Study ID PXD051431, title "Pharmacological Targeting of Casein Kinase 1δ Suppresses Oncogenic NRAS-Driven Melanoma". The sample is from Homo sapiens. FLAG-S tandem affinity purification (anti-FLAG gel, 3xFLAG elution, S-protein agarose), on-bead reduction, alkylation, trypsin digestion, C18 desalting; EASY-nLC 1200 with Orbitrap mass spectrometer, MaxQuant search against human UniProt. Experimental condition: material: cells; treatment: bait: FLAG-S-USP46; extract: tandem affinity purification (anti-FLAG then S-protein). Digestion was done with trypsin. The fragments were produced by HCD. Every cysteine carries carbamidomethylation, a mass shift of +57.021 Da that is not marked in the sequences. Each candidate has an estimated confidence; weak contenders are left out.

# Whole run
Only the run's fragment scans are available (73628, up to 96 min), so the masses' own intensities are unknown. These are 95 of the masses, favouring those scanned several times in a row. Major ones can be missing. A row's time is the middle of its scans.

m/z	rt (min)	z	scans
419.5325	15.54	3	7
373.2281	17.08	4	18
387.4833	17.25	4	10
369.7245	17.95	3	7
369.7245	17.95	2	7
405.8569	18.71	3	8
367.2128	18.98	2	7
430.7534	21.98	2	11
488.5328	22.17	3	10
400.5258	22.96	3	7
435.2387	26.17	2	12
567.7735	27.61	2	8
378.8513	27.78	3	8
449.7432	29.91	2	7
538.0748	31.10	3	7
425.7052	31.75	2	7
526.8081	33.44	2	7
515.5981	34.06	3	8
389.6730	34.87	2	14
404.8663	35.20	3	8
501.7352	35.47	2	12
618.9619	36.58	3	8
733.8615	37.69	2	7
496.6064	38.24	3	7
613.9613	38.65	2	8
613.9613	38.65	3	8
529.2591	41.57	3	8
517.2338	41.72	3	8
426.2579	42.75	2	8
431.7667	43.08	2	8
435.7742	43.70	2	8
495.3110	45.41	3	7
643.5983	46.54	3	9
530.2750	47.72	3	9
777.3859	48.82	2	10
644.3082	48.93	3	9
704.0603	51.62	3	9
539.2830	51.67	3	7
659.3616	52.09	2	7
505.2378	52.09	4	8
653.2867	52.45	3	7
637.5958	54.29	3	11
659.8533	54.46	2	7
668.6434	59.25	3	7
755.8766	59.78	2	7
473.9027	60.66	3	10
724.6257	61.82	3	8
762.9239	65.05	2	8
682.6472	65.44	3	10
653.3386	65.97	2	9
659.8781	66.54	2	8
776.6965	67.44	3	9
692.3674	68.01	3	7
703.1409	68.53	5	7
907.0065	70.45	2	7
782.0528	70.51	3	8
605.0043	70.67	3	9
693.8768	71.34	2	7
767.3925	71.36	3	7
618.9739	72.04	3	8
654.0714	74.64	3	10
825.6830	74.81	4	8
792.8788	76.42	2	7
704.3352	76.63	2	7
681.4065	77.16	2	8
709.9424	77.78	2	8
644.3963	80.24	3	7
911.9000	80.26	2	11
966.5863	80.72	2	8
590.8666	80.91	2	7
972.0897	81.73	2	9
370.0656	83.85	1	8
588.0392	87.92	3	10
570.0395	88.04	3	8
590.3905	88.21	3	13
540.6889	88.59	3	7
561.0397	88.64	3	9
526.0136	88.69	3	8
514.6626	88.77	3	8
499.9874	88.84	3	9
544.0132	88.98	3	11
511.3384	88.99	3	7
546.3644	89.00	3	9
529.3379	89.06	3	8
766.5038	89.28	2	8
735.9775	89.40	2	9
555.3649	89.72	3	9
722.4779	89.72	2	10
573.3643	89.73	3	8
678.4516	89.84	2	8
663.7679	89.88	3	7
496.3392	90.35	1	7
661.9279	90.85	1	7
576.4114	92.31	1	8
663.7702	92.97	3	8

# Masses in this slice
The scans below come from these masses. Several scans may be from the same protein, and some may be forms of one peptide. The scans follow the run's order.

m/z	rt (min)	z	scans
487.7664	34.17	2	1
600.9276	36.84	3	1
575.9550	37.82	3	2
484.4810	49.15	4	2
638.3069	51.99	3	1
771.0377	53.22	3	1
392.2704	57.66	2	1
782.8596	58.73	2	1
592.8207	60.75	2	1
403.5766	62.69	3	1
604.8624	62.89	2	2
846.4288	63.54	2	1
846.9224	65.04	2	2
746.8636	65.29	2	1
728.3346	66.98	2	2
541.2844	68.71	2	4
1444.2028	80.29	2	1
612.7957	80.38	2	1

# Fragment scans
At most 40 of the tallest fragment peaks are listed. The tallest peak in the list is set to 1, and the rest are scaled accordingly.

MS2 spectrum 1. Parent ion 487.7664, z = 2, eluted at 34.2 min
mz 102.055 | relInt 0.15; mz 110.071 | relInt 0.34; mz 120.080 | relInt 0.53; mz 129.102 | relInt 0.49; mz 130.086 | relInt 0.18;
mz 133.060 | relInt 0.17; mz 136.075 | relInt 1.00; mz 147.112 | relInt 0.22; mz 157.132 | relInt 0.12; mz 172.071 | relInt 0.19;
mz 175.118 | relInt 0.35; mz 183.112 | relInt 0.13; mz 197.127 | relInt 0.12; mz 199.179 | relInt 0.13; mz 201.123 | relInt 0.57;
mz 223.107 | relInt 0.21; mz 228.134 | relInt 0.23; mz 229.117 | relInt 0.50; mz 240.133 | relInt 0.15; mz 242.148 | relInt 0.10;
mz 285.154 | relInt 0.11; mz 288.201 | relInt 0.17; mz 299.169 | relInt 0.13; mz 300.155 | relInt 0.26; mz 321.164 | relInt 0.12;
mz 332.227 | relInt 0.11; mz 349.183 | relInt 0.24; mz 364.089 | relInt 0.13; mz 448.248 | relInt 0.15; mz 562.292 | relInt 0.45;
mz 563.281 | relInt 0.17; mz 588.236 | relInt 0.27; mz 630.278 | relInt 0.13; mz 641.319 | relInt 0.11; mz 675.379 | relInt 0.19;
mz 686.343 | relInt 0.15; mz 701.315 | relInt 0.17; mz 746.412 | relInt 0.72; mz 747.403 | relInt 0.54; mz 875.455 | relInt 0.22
Best hit: VQ[Deamidated]AINVSSR (confident)
Protein: EF-hand domain-containing protein D2 (EFHD2, Q96C19)
Peak labels: y1 (175.12) | a2 (201.12) | b2 (229.12) | int. AIN (299.17) | b3 (300.16) | y3 (349.18) | y4 (448.25) | y5 (562.29) | y6 (675.38) | y7 (746.41) | y8 (875.46)

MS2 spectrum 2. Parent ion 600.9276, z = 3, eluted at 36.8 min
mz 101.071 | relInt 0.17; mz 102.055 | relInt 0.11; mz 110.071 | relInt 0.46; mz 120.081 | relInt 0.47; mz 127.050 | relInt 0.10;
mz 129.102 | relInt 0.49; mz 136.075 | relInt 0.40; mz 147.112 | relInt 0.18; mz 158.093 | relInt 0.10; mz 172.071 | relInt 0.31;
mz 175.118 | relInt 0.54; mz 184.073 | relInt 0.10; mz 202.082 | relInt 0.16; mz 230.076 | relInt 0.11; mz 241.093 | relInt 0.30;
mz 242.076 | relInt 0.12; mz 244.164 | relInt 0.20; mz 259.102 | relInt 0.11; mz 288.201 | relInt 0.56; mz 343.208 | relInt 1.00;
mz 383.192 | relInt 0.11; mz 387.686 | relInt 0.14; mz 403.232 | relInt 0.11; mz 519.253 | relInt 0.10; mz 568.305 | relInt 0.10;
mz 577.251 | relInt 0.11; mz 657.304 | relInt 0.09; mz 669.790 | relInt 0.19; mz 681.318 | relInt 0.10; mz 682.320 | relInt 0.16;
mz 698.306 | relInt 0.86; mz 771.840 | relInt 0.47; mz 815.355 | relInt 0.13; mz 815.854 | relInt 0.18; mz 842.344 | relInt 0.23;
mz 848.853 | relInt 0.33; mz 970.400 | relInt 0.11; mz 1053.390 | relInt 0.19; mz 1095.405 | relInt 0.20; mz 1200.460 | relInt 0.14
Best hit: NGSFGGQYSECRDPAR (confident)
Protein: A-kinase anchor protein 8 (AKAP8, O43823)
Peak labels: imm Q (101.07) | imm E (102.06) | imm F (120.08) | imm Y (136.08) | y1-NH3 (158.09) | b2 (172.07) | y1 (175.12) | b3-H2O (241.09) | b3-NH3 (242.08) | b3 (259.10) | y3 (343.21) | y6^2 (387.69) | y9^2 (577.25) | y11^2 (669.79) | y12^2 (698.31) | y13^2 (771.84) | y14^2 (815.36) | y14^2 isotope (815.85)

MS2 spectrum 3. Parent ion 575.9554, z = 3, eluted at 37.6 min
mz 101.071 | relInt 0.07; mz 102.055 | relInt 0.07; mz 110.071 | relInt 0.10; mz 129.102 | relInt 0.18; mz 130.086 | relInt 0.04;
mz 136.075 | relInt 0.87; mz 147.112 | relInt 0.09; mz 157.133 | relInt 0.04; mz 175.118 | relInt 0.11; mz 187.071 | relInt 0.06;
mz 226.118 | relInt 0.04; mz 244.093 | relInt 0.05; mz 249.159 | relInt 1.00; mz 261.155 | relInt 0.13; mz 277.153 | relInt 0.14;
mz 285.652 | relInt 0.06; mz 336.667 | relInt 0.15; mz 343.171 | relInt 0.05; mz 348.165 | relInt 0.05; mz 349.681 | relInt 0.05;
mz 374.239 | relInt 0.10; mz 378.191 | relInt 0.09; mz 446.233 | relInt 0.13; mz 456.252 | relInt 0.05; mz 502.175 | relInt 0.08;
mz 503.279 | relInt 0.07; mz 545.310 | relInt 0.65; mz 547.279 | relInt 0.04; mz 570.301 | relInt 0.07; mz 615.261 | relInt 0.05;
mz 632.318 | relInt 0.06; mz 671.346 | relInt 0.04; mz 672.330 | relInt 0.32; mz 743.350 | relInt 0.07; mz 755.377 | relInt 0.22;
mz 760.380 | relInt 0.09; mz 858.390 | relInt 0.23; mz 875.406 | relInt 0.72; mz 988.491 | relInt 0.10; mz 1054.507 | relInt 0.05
Best hit: RADLNQGIGEPQ[Deamidated]SPSR (confident)
Protein: EF-hand domain-containing protein D2 (EFHD2, Q96C19)
Peak labels: imm Q (101.07) | imm E (102.06) | y1 (175.12) | b5^2 (285.65) | y6^2 (336.67) | b3 (343.17) | b6^2 (349.68) | b7^2 (378.19) | y4 (446.23) | b4 (456.25) | b5 (570.30) | y6 (672.33) | b7 (755.38) | y8 (858.39)

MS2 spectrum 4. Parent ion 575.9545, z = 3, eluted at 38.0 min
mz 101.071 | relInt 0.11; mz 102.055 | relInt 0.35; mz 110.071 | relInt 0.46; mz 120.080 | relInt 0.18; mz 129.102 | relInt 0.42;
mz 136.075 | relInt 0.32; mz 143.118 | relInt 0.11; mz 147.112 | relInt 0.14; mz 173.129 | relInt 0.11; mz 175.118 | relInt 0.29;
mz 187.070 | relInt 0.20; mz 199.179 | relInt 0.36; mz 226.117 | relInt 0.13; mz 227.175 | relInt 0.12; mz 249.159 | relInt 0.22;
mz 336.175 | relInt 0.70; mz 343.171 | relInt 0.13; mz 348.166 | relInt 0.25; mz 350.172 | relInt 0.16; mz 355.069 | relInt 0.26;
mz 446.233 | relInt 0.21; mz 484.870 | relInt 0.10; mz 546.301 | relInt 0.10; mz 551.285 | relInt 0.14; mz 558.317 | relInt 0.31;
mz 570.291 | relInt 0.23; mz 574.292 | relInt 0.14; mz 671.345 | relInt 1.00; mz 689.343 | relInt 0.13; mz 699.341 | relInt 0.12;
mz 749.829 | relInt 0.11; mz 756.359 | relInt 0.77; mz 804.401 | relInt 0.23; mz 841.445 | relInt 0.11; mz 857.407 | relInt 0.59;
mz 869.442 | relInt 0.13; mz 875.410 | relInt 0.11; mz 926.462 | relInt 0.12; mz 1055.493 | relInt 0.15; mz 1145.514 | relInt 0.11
Same precursor as scan 3 and at about the same time. A modification may sit on another residue here, which would move the fragments between the two sites. The peaks in common include that scan's b3, b5, y1 and y4.
Best hit: RADLNQ[Deamidated]GIGEPQSPSR (probable)
Protein: EF-hand domain-containing protein D2 (EFHD2, Q96C19)
Peak labels: imm Q (101.07) | imm E (102.06) | y1 (175.12) | int. AD (187.07) | int. PQ (226.12) | y6^2 (336.18) | b3 (343.17) | b6^2 (350.17) | y4 (446.23) | b5 (570.29) | y5 (574.29) | y6 (671.35) | b6 (699.34) | b7 (756.36) | a8 (841.45) | y8 (857.41) | b8 (869.44) | b9 (926.46)

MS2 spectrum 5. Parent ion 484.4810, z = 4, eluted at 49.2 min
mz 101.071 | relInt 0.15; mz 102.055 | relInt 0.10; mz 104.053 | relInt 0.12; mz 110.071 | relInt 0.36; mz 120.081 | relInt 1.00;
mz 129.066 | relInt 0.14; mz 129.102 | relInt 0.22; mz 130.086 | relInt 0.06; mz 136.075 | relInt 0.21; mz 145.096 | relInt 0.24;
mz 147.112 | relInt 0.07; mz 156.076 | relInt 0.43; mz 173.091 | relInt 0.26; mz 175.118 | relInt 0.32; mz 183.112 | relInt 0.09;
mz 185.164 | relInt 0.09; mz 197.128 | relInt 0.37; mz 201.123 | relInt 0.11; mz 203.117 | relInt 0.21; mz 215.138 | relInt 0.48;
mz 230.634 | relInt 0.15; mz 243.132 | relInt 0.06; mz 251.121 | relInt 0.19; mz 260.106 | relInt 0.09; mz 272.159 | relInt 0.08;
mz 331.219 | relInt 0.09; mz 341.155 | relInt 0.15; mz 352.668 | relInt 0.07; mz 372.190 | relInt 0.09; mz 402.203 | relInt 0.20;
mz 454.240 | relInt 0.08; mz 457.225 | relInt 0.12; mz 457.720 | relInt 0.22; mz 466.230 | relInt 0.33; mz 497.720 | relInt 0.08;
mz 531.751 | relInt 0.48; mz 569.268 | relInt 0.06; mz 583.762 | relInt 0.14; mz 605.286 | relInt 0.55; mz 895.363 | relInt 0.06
Best hit: TAVIDHHNYDISDLGQH (probable)
Protein: Dolichyl-diphosphooligosaccharide--protein glycosyltransferase 48 kDa subunit (DDOST, P39656)
Peak labels: imm Q (101.07) | imm H (110.07) | imm Y (136.08) | a2 (145.10) | y1 (156.08) | b2 (173.09) | b3 (272.16) | y3 (341.16) | y4 (454.24) | y5 (569.27) | b10^2 (583.76)

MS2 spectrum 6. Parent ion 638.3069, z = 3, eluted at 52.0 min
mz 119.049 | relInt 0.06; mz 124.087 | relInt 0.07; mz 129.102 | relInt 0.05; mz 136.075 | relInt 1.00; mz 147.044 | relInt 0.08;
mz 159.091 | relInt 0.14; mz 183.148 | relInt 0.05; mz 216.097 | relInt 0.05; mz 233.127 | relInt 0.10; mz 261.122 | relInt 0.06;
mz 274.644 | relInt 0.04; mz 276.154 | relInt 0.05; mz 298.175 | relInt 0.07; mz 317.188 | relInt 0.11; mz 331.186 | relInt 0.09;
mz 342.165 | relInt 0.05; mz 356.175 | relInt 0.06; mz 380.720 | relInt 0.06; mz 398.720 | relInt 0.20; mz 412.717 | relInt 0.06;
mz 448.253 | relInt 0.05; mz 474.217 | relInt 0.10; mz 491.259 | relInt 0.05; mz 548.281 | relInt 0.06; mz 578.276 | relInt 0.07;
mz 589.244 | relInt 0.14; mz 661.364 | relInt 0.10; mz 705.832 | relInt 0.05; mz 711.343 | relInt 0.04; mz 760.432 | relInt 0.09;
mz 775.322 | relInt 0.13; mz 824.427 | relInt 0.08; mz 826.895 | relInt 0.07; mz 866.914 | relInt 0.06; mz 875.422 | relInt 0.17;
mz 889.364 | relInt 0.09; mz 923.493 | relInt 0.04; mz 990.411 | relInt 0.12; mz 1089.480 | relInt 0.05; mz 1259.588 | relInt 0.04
Best hit: unassigned

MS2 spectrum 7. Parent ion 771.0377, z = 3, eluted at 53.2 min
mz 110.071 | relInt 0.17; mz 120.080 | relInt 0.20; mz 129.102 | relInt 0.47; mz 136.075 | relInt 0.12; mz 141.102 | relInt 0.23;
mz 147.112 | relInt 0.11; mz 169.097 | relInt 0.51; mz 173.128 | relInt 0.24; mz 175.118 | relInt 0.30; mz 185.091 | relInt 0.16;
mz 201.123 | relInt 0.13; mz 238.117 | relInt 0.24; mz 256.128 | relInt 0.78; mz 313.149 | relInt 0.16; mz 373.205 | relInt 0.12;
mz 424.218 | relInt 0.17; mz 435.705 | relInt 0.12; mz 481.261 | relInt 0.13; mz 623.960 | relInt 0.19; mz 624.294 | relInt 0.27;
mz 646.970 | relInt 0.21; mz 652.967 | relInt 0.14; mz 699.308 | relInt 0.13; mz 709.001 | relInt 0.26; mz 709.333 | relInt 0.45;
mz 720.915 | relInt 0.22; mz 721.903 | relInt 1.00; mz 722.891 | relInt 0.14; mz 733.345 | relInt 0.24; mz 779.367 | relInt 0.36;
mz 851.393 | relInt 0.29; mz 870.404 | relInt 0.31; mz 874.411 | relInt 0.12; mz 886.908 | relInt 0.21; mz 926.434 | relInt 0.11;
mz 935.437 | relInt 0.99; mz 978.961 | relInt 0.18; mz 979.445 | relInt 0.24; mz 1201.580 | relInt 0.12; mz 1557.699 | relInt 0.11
Best hit: VSPASPAGSPSADFAVHGESLGDR (probable)
Protein: Endosome-associated-trafficking regulator 1 (ENTR1, Q96C92)
Peak labels: imm H (110.07) | imm F (120.08) | b2-H2O (169.10) | int. SL-CO (173.13) | y1 (175.12) | int. SP (185.09) | int. SL (201.12) | int. SPA-H2O (238.12) | int. SPA (256.13) | int. SPAG (313.15) | b5-H2O (424.22) | y8^2 (435.71) | y22^3 (709.00) | y22^3 isotope (709.33) | y7 (733.35) | y15^2 (779.37) | y17^2 (851.39) | y8 (870.40) | y18^2 (886.91) | b20^2 (926.43) | y19^2 (935.44) | y20^2 (978.96)

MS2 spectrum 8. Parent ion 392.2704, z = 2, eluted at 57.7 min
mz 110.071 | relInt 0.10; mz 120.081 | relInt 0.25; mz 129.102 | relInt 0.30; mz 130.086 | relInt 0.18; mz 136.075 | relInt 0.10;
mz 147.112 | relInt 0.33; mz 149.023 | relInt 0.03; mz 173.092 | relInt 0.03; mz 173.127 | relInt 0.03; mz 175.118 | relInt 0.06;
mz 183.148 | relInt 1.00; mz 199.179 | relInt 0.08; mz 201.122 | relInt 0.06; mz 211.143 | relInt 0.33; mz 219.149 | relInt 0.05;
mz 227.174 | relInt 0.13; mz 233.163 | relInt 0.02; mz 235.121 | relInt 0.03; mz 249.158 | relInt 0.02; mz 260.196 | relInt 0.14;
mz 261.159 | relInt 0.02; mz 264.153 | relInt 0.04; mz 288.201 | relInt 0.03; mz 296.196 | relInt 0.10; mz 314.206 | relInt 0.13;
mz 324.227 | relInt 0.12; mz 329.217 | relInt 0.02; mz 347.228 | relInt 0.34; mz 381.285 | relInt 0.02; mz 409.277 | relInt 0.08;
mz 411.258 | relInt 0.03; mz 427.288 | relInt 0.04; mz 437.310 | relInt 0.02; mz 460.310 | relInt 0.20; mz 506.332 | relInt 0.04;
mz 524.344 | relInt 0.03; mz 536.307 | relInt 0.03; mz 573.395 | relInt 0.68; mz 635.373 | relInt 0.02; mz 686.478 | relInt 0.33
Best hit: PILISLK (confident)
Protein: Coronin-1C (CORO1C, Q9ULV4) (or a close relative)
Peak labels: y1-H2O (129.10) | y1-NH3 (130.09) | y1 (147.11) | int. IS-CO (173.13) | a2 (183.15) | int. IL-CO (199.18) | int. IS (201.12) | b2 (211.14) | int. IL (227.17) | y2 (260.20) | int. LIS-H2O (296.20) | int. LIS (314.21) | b3 (324.23) | y3-H2O (329.22) | y3 (347.23) | int. ILIS (427.29) | b4 (437.31) | y4 (460.31) | b5-H2O (506.33) | b5 (524.34) | y5 (573.40) | y6 (686.48)

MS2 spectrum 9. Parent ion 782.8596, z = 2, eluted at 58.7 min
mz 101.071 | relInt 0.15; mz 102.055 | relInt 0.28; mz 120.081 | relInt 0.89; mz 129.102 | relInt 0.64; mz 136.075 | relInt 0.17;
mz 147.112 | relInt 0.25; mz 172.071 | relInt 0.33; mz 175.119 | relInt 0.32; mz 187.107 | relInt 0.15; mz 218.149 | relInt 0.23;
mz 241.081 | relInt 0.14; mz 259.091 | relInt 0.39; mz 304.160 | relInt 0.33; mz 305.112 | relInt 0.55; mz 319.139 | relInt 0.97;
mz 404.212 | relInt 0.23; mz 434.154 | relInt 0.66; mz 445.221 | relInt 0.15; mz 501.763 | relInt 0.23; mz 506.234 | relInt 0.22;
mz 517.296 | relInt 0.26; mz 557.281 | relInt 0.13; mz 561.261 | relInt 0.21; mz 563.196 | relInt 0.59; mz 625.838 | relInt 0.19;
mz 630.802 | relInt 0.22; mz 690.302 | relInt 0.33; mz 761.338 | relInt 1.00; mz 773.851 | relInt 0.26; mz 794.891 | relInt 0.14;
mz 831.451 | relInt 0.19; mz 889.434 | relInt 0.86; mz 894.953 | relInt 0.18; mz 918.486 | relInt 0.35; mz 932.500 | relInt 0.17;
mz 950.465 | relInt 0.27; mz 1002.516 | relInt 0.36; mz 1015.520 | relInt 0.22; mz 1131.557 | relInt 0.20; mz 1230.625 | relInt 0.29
Best hit: [Formyl]-FEEEIKAEQEER (probable)
Protein: EF-hand domain-containing protein D2 (EFHD2, Q96C19)
Peak labels: imm Q (101.07) | imm E (102.06) | imm F (120.08) | y1 (175.12) | int. EE-H2O (241.08) | int. EE (259.09) | y2 (304.16) | b2 (305.11) | b3 (434.15) | y7^2 (445.22) | y8^2 (501.76) | y9-H2O^2 (557.28) | y4 (561.26) | b4 (563.20) | y10^2 (630.80) | y5 (690.30) | y6 (761.34) | prec-H2O^2 (773.85) | y7 (889.43) | y8 (1002.52) | y9 (1131.56)

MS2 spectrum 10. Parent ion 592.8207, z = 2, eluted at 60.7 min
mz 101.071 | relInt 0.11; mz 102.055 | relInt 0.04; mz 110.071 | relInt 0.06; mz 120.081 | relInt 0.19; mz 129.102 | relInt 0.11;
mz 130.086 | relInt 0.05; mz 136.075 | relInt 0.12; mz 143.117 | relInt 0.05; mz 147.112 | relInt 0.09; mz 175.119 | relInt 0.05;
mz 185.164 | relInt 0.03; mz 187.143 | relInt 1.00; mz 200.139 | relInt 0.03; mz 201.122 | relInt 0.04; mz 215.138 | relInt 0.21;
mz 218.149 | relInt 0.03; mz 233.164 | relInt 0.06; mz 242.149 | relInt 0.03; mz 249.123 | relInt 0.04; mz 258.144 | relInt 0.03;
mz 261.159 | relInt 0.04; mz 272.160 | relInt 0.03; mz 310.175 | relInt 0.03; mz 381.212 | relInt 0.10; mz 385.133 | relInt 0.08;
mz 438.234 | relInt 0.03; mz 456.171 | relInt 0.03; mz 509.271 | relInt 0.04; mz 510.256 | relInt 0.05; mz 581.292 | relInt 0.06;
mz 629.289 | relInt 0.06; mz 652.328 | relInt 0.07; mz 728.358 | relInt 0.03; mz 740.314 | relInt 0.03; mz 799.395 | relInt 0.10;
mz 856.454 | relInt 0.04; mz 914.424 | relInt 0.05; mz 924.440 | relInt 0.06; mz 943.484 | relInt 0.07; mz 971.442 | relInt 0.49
Best hit: GAISSFIAYQK (probable)
Protein: CD99 antigen (CD99, P14209)
Peak labels: a2 (101.07) | imm F (120.08) | y1-H2O (129.10) | y1-NH3 (130.09) | imm Y (136.08) | y1 (147.11) | b3 (242.15) | y2-NH3 (258.14) | int. AIS (272.16) | y3 (438.23) | y4 (509.27) | y7 (856.45) | y8 (943.48)

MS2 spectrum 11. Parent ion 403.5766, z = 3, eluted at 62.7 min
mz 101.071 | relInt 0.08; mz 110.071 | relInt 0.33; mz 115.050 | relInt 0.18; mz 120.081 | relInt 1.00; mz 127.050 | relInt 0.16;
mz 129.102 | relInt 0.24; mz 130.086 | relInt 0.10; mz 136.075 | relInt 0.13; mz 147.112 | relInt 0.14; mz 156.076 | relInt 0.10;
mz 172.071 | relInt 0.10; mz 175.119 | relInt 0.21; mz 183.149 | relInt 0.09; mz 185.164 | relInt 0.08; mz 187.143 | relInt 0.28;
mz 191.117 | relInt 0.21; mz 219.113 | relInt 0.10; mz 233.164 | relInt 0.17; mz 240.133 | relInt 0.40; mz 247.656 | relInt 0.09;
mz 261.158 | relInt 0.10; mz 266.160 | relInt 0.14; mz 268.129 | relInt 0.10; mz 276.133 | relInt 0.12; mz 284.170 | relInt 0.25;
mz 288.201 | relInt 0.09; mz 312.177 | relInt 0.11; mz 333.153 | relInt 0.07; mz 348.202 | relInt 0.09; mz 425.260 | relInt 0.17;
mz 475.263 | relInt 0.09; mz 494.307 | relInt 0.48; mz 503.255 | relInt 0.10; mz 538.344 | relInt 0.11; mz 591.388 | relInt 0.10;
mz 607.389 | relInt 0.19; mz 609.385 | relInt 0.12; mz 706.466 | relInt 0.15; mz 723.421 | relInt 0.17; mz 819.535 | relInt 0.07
Best hit: GGGAFLVLPLHK (confident)
Protein: Coronin-1C (CORO1C, Q9ULV4)
Peak labels: imm H (110.07) | b2 (115.05) | imm F (120.08) | y1-H2O (129.10) | y1-NH3 (130.09) | y1 (147.11) | b3 (172.07) | int. AF-CO (191.12) | int. AF (219.11) | int. FL-CO (233.16) | y4^2 (247.66) | int. FL (261.16) | y2-H2O (266.16) | int. GAF (276.13) | y2 (284.17) | int. GGAF (333.15) | int. PLH (348.20) | a6 (475.26) | y4 (494.31) | b6 (503.26) | y5 (607.39) | y6 (706.47) | y7 (819.54)

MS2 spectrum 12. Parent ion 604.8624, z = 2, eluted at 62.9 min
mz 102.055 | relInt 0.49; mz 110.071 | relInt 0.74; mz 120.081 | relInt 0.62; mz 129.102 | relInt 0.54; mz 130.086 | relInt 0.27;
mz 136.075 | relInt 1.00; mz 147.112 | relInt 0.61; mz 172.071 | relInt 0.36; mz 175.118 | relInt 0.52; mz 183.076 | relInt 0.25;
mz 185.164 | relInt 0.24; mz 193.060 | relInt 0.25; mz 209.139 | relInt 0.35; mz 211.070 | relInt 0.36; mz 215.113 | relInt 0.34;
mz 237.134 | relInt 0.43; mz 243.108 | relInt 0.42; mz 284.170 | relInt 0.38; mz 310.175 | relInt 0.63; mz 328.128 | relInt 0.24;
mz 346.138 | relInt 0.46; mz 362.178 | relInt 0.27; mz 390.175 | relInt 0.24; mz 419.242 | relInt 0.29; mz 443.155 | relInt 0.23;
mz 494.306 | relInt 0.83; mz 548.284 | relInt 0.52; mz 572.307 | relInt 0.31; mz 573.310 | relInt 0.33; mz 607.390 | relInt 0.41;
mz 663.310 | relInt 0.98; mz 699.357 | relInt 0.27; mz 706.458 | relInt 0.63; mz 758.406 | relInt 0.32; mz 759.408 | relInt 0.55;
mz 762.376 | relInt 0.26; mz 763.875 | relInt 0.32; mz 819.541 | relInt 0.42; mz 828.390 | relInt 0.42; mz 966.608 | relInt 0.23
The same neutral mass as scan 11, in a different charge state and at about the same time. Shared peaks include that scan's b3, y1, y2, y4, y5, y6 and y7.
Best hit: GGGAFLVLPLHK (confident)
Protein: Coronin-1C (CORO1C, Q9ULV4)
Peak labels: imm H (110.07) | imm F (120.08) | y1-H2O (129.10) | y1-NH3 (130.09) | y1 (147.11) | b3 (172.07) | a4 (215.11) | b4 (243.11) | y2 (284.17) | b5 (390.18) | y4 (494.31) | y5 (607.39) | y6 (706.46) | y7 (819.54) | y8 (966.61)

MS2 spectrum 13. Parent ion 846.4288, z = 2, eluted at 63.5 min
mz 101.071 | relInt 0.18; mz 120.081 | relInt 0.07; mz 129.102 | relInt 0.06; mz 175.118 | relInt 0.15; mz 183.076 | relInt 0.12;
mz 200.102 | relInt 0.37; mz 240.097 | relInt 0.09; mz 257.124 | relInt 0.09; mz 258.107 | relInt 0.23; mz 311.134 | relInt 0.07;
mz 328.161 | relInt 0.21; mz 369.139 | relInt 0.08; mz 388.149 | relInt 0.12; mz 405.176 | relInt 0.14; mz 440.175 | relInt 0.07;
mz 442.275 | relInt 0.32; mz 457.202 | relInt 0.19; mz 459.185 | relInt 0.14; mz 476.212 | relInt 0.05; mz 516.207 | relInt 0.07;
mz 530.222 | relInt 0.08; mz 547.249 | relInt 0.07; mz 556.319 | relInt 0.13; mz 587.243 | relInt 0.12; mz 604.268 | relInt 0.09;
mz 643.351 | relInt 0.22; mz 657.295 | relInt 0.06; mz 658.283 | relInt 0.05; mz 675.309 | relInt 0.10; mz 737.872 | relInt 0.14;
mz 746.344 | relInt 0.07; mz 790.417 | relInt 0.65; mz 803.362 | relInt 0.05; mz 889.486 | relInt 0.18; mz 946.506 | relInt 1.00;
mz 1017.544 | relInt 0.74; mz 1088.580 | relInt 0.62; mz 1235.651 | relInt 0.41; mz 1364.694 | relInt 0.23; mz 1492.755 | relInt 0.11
Best hit: AQQEFAAGVFSNPAVR (confident)
Protein: Secretory carrier-associated membrane protein 3 (SCAMP3, O14828)
Peak labels: imm Q (101.07) | imm F (120.08) | y1 (175.12) | b2-NH3 (183.08) | b2 (200.10) | int. QE-H2O (240.10) | int. QQ (257.12) | int. QE (258.11) | b3-NH3 (311.13) | b3 (328.16) | int. QEF (405.18) | b4-NH3 (440.18) | y4 (442.28) | b4 (457.20) | int. QEFA (476.21) | y5 (556.32) | b5-NH3 (587.24) | b5 (604.27) | y6 (643.35) | b6-H2O (657.30) | b6-NH3 (658.28) | b6 (675.31) | y14-H2O^2 (737.87) | b7 (746.34) | y7 (790.42) | b8 (803.36) | y8 (889.49) | y9 (946.51) | y10 (1017.54) | y11 (1088.58) | y12 (1235.65) | y13 (1364.69) | y14 (1492.76)

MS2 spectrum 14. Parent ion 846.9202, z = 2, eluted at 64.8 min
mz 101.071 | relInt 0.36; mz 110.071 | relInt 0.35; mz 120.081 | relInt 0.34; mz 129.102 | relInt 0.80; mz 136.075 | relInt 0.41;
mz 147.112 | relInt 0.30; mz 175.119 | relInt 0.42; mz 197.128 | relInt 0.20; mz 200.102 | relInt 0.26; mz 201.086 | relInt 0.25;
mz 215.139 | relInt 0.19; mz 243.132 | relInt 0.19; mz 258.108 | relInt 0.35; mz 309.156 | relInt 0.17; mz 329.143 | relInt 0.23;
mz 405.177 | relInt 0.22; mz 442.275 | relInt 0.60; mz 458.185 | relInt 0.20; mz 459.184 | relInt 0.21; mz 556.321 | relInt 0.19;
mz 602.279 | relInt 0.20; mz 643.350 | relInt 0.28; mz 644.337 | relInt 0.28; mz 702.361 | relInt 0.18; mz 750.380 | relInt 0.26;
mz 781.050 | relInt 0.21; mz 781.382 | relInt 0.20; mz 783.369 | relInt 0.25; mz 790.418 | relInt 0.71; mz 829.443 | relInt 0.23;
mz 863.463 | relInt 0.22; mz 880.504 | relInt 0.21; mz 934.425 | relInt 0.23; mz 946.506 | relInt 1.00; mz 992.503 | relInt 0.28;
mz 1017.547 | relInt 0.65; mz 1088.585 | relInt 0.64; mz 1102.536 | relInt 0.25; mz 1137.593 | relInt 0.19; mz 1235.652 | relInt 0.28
Against scan 13, the neutral mass is about 0.98 Da heavier. Shared peaks include that scan's y4, y5, y6, y7, y9, y10, y11 and y12. Moved by the same mass: that scan's b2 to 201.09, b3 to 329.14, b4 to 458.19.
Best hit: AQ[Deamidated]QEFAAGVFSNPAVR (likely); alternatively AQQ[Deamidated]EFAAGVFSNPAVR (unlikely)
The peaks do not settle the modification site.
Protein: Secretory carrier-associated membrane protein 3 (SCAMP3, O14828)
Peak labels (top candidate): imm Q (101.07) | imm F (120.08) | y1 (175.12) | int. AAG (200.10) | b2 (201.09) | int. Q[Deamidated]Q (258.11) | b3 (329.14) | int. QEF (405.18) | y4 (442.28) | b4 (458.19) | y5 (556.32) | y6 (643.35) | y7 (790.42) | y9 (946.51) | y10 (1017.55) | y11 (1088.59) | y12 (1235.65)

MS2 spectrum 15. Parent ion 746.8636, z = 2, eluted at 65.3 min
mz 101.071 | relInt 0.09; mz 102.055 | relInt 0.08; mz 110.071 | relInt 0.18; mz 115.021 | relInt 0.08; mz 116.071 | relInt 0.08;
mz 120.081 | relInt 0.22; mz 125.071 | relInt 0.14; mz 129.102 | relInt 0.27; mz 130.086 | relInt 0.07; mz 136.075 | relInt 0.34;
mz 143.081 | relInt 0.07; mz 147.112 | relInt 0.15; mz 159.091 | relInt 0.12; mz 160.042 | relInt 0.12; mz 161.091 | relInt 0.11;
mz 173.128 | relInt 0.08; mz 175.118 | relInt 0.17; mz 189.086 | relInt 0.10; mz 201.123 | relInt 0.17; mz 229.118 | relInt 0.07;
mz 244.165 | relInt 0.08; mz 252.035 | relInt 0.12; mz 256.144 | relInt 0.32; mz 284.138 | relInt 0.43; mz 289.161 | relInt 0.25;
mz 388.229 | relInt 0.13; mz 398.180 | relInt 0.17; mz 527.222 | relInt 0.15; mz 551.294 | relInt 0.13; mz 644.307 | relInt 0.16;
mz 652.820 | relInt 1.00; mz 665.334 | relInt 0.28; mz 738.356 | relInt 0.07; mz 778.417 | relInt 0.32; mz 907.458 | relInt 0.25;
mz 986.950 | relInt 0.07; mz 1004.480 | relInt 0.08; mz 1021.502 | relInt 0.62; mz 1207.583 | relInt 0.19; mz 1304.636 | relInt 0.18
Best hit: STPWNELNYVGGR (confident)
Protein: A-kinase anchor protein 8 (AKAP8, O43823)
Peak labels: imm E (102.06) | imm Y (136.08) | imm W (159.09) | a2 (161.09) | y1 (175.12) | b2 (189.09) | int. PW-CO (256.14) | int. PW (284.14) | y3 (289.16) | y4 (388.23) | int. PWN (398.18) | int. PWNE (527.22) | y5 (551.29) | y11-NH3^2 (644.31) | y11^2 (652.82) | y6 (665.33) | y7 (778.42) | y8 (907.46) | y9-NH3 (1004.48) | y9 (1021.50) | y10 (1207.58) | y11 (1304.64)

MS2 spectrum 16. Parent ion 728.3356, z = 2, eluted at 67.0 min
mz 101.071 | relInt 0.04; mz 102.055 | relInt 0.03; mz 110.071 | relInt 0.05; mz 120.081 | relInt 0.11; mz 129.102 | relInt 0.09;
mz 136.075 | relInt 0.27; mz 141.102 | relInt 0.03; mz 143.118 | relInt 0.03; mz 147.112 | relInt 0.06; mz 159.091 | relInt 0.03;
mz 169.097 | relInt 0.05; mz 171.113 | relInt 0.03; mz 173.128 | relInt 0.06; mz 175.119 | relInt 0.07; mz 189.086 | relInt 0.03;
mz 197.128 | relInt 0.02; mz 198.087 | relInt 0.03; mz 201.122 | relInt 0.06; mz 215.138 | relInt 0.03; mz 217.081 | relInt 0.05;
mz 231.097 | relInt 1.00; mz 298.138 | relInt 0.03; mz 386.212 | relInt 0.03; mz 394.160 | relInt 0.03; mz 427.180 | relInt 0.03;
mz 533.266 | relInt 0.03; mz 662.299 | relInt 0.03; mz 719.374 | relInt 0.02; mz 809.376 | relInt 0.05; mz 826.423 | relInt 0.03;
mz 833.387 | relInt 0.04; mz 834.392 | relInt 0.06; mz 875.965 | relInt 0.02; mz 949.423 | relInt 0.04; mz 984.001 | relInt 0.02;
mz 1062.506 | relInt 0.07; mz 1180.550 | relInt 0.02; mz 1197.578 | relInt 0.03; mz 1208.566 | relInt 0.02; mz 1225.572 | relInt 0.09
Best hit: KSDLFQDDLYPD (likely)
Protein: Coronin-1C (CORO1C, Q9ULV4) (or a close relative), if the peptide is right
Peak labels: imm Q (101.07) | imm F (120.08) | imm Y (136.08) | y2 (231.10) | y3 (394.16) | b6 (719.37) | b7 (834.39) | b8 (949.42) | b9 (1062.51) | a10 (1197.58) | b10 (1225.57)

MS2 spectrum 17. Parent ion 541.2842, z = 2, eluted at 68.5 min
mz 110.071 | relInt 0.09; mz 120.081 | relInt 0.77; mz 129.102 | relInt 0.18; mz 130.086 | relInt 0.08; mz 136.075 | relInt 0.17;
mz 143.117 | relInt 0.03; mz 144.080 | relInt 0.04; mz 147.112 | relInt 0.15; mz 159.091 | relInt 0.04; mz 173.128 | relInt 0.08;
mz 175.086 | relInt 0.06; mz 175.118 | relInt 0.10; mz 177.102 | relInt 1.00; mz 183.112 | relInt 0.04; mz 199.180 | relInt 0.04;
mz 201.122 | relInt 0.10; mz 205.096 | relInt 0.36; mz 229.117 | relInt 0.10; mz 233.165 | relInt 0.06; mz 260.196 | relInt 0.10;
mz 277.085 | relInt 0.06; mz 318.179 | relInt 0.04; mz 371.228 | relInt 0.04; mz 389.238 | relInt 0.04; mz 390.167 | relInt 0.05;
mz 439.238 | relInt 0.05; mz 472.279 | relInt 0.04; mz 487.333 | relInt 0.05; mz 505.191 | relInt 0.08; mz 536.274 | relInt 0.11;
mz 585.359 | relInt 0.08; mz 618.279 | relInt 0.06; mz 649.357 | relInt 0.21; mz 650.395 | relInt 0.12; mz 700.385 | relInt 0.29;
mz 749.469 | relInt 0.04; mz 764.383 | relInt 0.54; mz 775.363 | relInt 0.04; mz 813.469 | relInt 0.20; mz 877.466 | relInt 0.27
Best hit: GFIDLM[Oxidation]ELK (confident)
Protein: EF-hand domain-containing protein D2 (EFHD2, Q96C19) (or a close relative)
Peak labels: imm F (120.08) | y1-H2O (129.10) | y1-NH3 (130.09) | y1 (147.11) | a2 (177.10) | int. ID-CO (201.12) | b2 (205.10) | int. ID (229.12) | y2 (260.20) | int. M[Oxidation]E (277.09) | b3 (318.18) | y3-H2O (371.23) | y3 (389.24) | int. LM[Oxidation]E (390.17) | y7^2 (439.24) | y4-CH4SO (472.28) | int. DLM[Oxidation]E (505.19) | y4 (536.27) | y5-CH4SO (585.36) | y5 (649.36) | y6-CH4SO (700.39) | y6 (764.38) | y7-CH4SO (813.47) | y7 (877.47)

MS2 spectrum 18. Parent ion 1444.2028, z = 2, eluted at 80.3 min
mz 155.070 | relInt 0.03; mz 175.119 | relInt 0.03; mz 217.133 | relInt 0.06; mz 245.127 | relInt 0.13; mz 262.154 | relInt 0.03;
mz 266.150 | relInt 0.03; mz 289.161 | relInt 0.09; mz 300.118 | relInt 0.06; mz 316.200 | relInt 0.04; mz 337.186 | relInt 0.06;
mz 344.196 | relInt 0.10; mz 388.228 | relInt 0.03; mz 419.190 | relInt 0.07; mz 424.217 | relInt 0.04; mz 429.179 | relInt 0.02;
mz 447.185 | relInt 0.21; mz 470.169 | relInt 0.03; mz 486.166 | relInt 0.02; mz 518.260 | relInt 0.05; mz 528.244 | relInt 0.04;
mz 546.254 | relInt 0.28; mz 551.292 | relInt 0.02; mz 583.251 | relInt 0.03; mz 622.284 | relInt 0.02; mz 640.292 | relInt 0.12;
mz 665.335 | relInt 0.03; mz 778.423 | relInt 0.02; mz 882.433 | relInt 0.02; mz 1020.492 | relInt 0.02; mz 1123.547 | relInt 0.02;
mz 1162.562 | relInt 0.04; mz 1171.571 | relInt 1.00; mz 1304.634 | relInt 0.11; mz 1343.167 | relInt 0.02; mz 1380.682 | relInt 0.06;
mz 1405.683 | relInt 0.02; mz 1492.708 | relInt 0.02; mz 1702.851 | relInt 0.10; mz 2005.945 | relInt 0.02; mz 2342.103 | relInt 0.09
Against scan 15, this peptide measures about 1394.68 Da heavier. The peaks in common include scan 15's y1, y3, y4, y5, y6, y7 and y11.
Best hit: SDPFVPPAASSEPLSTPWNELNYVGGR (confident)
Protein: A-kinase anchor protein 8 (AKAP8, O43823)
Peak labels: y1 (175.12) | int. PF-CO (217.13) | int. PF (245.13) | int. PPA (266.15) | y3 (289.16) | b3 (300.12) | int. PPAA (337.19) | int. PFV (344.20) | y4 (388.23) | a4 (419.19) | int. PPAAS (424.22) | b4-H2O (429.18) | b4 (447.19) | a5 (518.26) | b5-H2O (528.24) | b5 (546.25) | y5 (551.29) | y6 (665.34) | y7 (778.42) | b9 (882.43) | y22-H2O^2 (1162.56) | y22^2 (1171.57) | y11 (1304.63) | y25^2 (1343.17) | y12 (1405.68) | y13 (1492.71) | y15 (1702.85) | y18 (2005.95)

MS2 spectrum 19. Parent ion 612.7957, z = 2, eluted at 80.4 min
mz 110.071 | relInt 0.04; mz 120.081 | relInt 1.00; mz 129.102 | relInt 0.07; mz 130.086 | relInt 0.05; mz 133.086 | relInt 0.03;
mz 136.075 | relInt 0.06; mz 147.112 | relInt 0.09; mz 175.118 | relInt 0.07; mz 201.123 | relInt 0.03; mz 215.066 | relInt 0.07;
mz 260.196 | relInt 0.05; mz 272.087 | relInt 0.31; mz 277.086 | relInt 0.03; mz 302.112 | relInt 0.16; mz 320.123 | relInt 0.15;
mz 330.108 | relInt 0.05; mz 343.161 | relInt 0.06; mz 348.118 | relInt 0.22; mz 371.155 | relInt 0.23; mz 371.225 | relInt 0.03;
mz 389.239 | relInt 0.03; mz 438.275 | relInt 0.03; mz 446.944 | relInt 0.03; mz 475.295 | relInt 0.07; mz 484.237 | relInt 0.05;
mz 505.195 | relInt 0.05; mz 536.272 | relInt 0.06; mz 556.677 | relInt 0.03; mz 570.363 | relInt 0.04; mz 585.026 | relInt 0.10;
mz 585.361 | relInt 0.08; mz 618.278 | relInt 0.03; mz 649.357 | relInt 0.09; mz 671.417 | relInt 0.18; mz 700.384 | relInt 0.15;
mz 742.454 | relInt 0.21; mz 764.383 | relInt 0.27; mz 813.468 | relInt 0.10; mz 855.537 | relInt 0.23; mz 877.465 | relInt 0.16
Compared with scan 17, this peptide measures about 143.02 Da heavier. Recurring here: that scan's y1, y2, y3, y4, y5, y6 and y7. Moved by the same mass: scan 17's b2 to 348.12 (b3 here).
Best hit: [Formyl]-DGFIDLM[Oxidation]ELK (likely)
Protein: EF-hand domain-containing protein D2 (EFHD2, Q96C19) (or a close relative), if the peptide is right
Peak labels: imm F (120.08) | y1-H2O (129.10) | y1-NH3 (130.09) | y1 (147.11) | y2 (260.20) | int. M[Oxidation]E (277.09) | a3 (320.12) | b3-H2O (330.11) | b3 (348.12) | y3-H2O (371.23) | y3 (389.24) | int. DLM[Oxidation]E (505.20) | y4 (536.27) | y5-CH4SO (585.36) | y5 (649.36) | y6-CH4SO (700.38) | y6 (764.38) | y7-CH4SO (813.47) | y7 (877.47)

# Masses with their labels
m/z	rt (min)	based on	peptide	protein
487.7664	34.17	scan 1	VQ[Deamidated]AINVSSR	EFHD2
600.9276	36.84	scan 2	NGSFGGQYSECRDPAR	AKAP8
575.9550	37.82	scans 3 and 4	RADLNQGIGEPQ[Deamidated]SPSR	EFHD2
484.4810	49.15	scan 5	TAVIDHHNYDISDLGQH	DDOST
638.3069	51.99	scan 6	unknown	-
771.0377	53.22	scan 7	VSPASPAGSPSADFAVHGESLGDR	ENTR1
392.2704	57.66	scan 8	PILISLK	CORO1C (or a close relative)
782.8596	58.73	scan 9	[Formyl]-FEEEIKAEQEER	EFHD2
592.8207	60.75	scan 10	GAISSFIAYQK	CD99
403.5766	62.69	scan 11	GGGAFLVLPLHK	CORO1C
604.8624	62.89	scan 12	GGGAFLVLPLHK	CORO1C
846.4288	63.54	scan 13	AQQEFAAGVFSNPAVR	SCAMP3
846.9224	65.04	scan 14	AQ[Deamidated]QEFAAGVFSNPAVR (site uncertain)	SCAMP3
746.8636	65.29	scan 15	STPWNELNYVGGR	AKAP8
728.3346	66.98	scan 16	KSDLFQDDLYPD (uncertain)	CORO1C (or a close relative), if the peptide is right
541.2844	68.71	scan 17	GFIDLM[Oxidation]ELK	EFHD2 (or a close relative)
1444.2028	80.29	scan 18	SDPFVPPAASSEPLSTPWNELNYVGGR	AKAP8
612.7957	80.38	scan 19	[Formyl]-DGFIDLM[Oxidation]ELK (uncertain)	EFHD2 (or a close relative), if the peptide is right

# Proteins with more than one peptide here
- Scans 1, 3, 4, 9 and 17: 4 peptides of EF-hand domain-containing protein D2 (EFHD2, Q96C19). These scans cover residues 62-77, 110-118 and 198-218 of its 240 residues. 1 of the peptides could also come from a close relative. Scan 19 may belong here too.
- Scans 2, 15 and 18: 3 peptides of A-kinase anchor protein 8 (AKAP8, O43823). These scans cover residues 163-178 and 207-233 of its 692 residues.
- Scans 8, 11 and 12: 2 peptides of Coronin-1C (CORO1C, Q9ULV4). These scans cover residues 54-65 and 385-391 of its 474 residues. 1 of the peptides could also come from a close relative. Scan 16 may belong here too.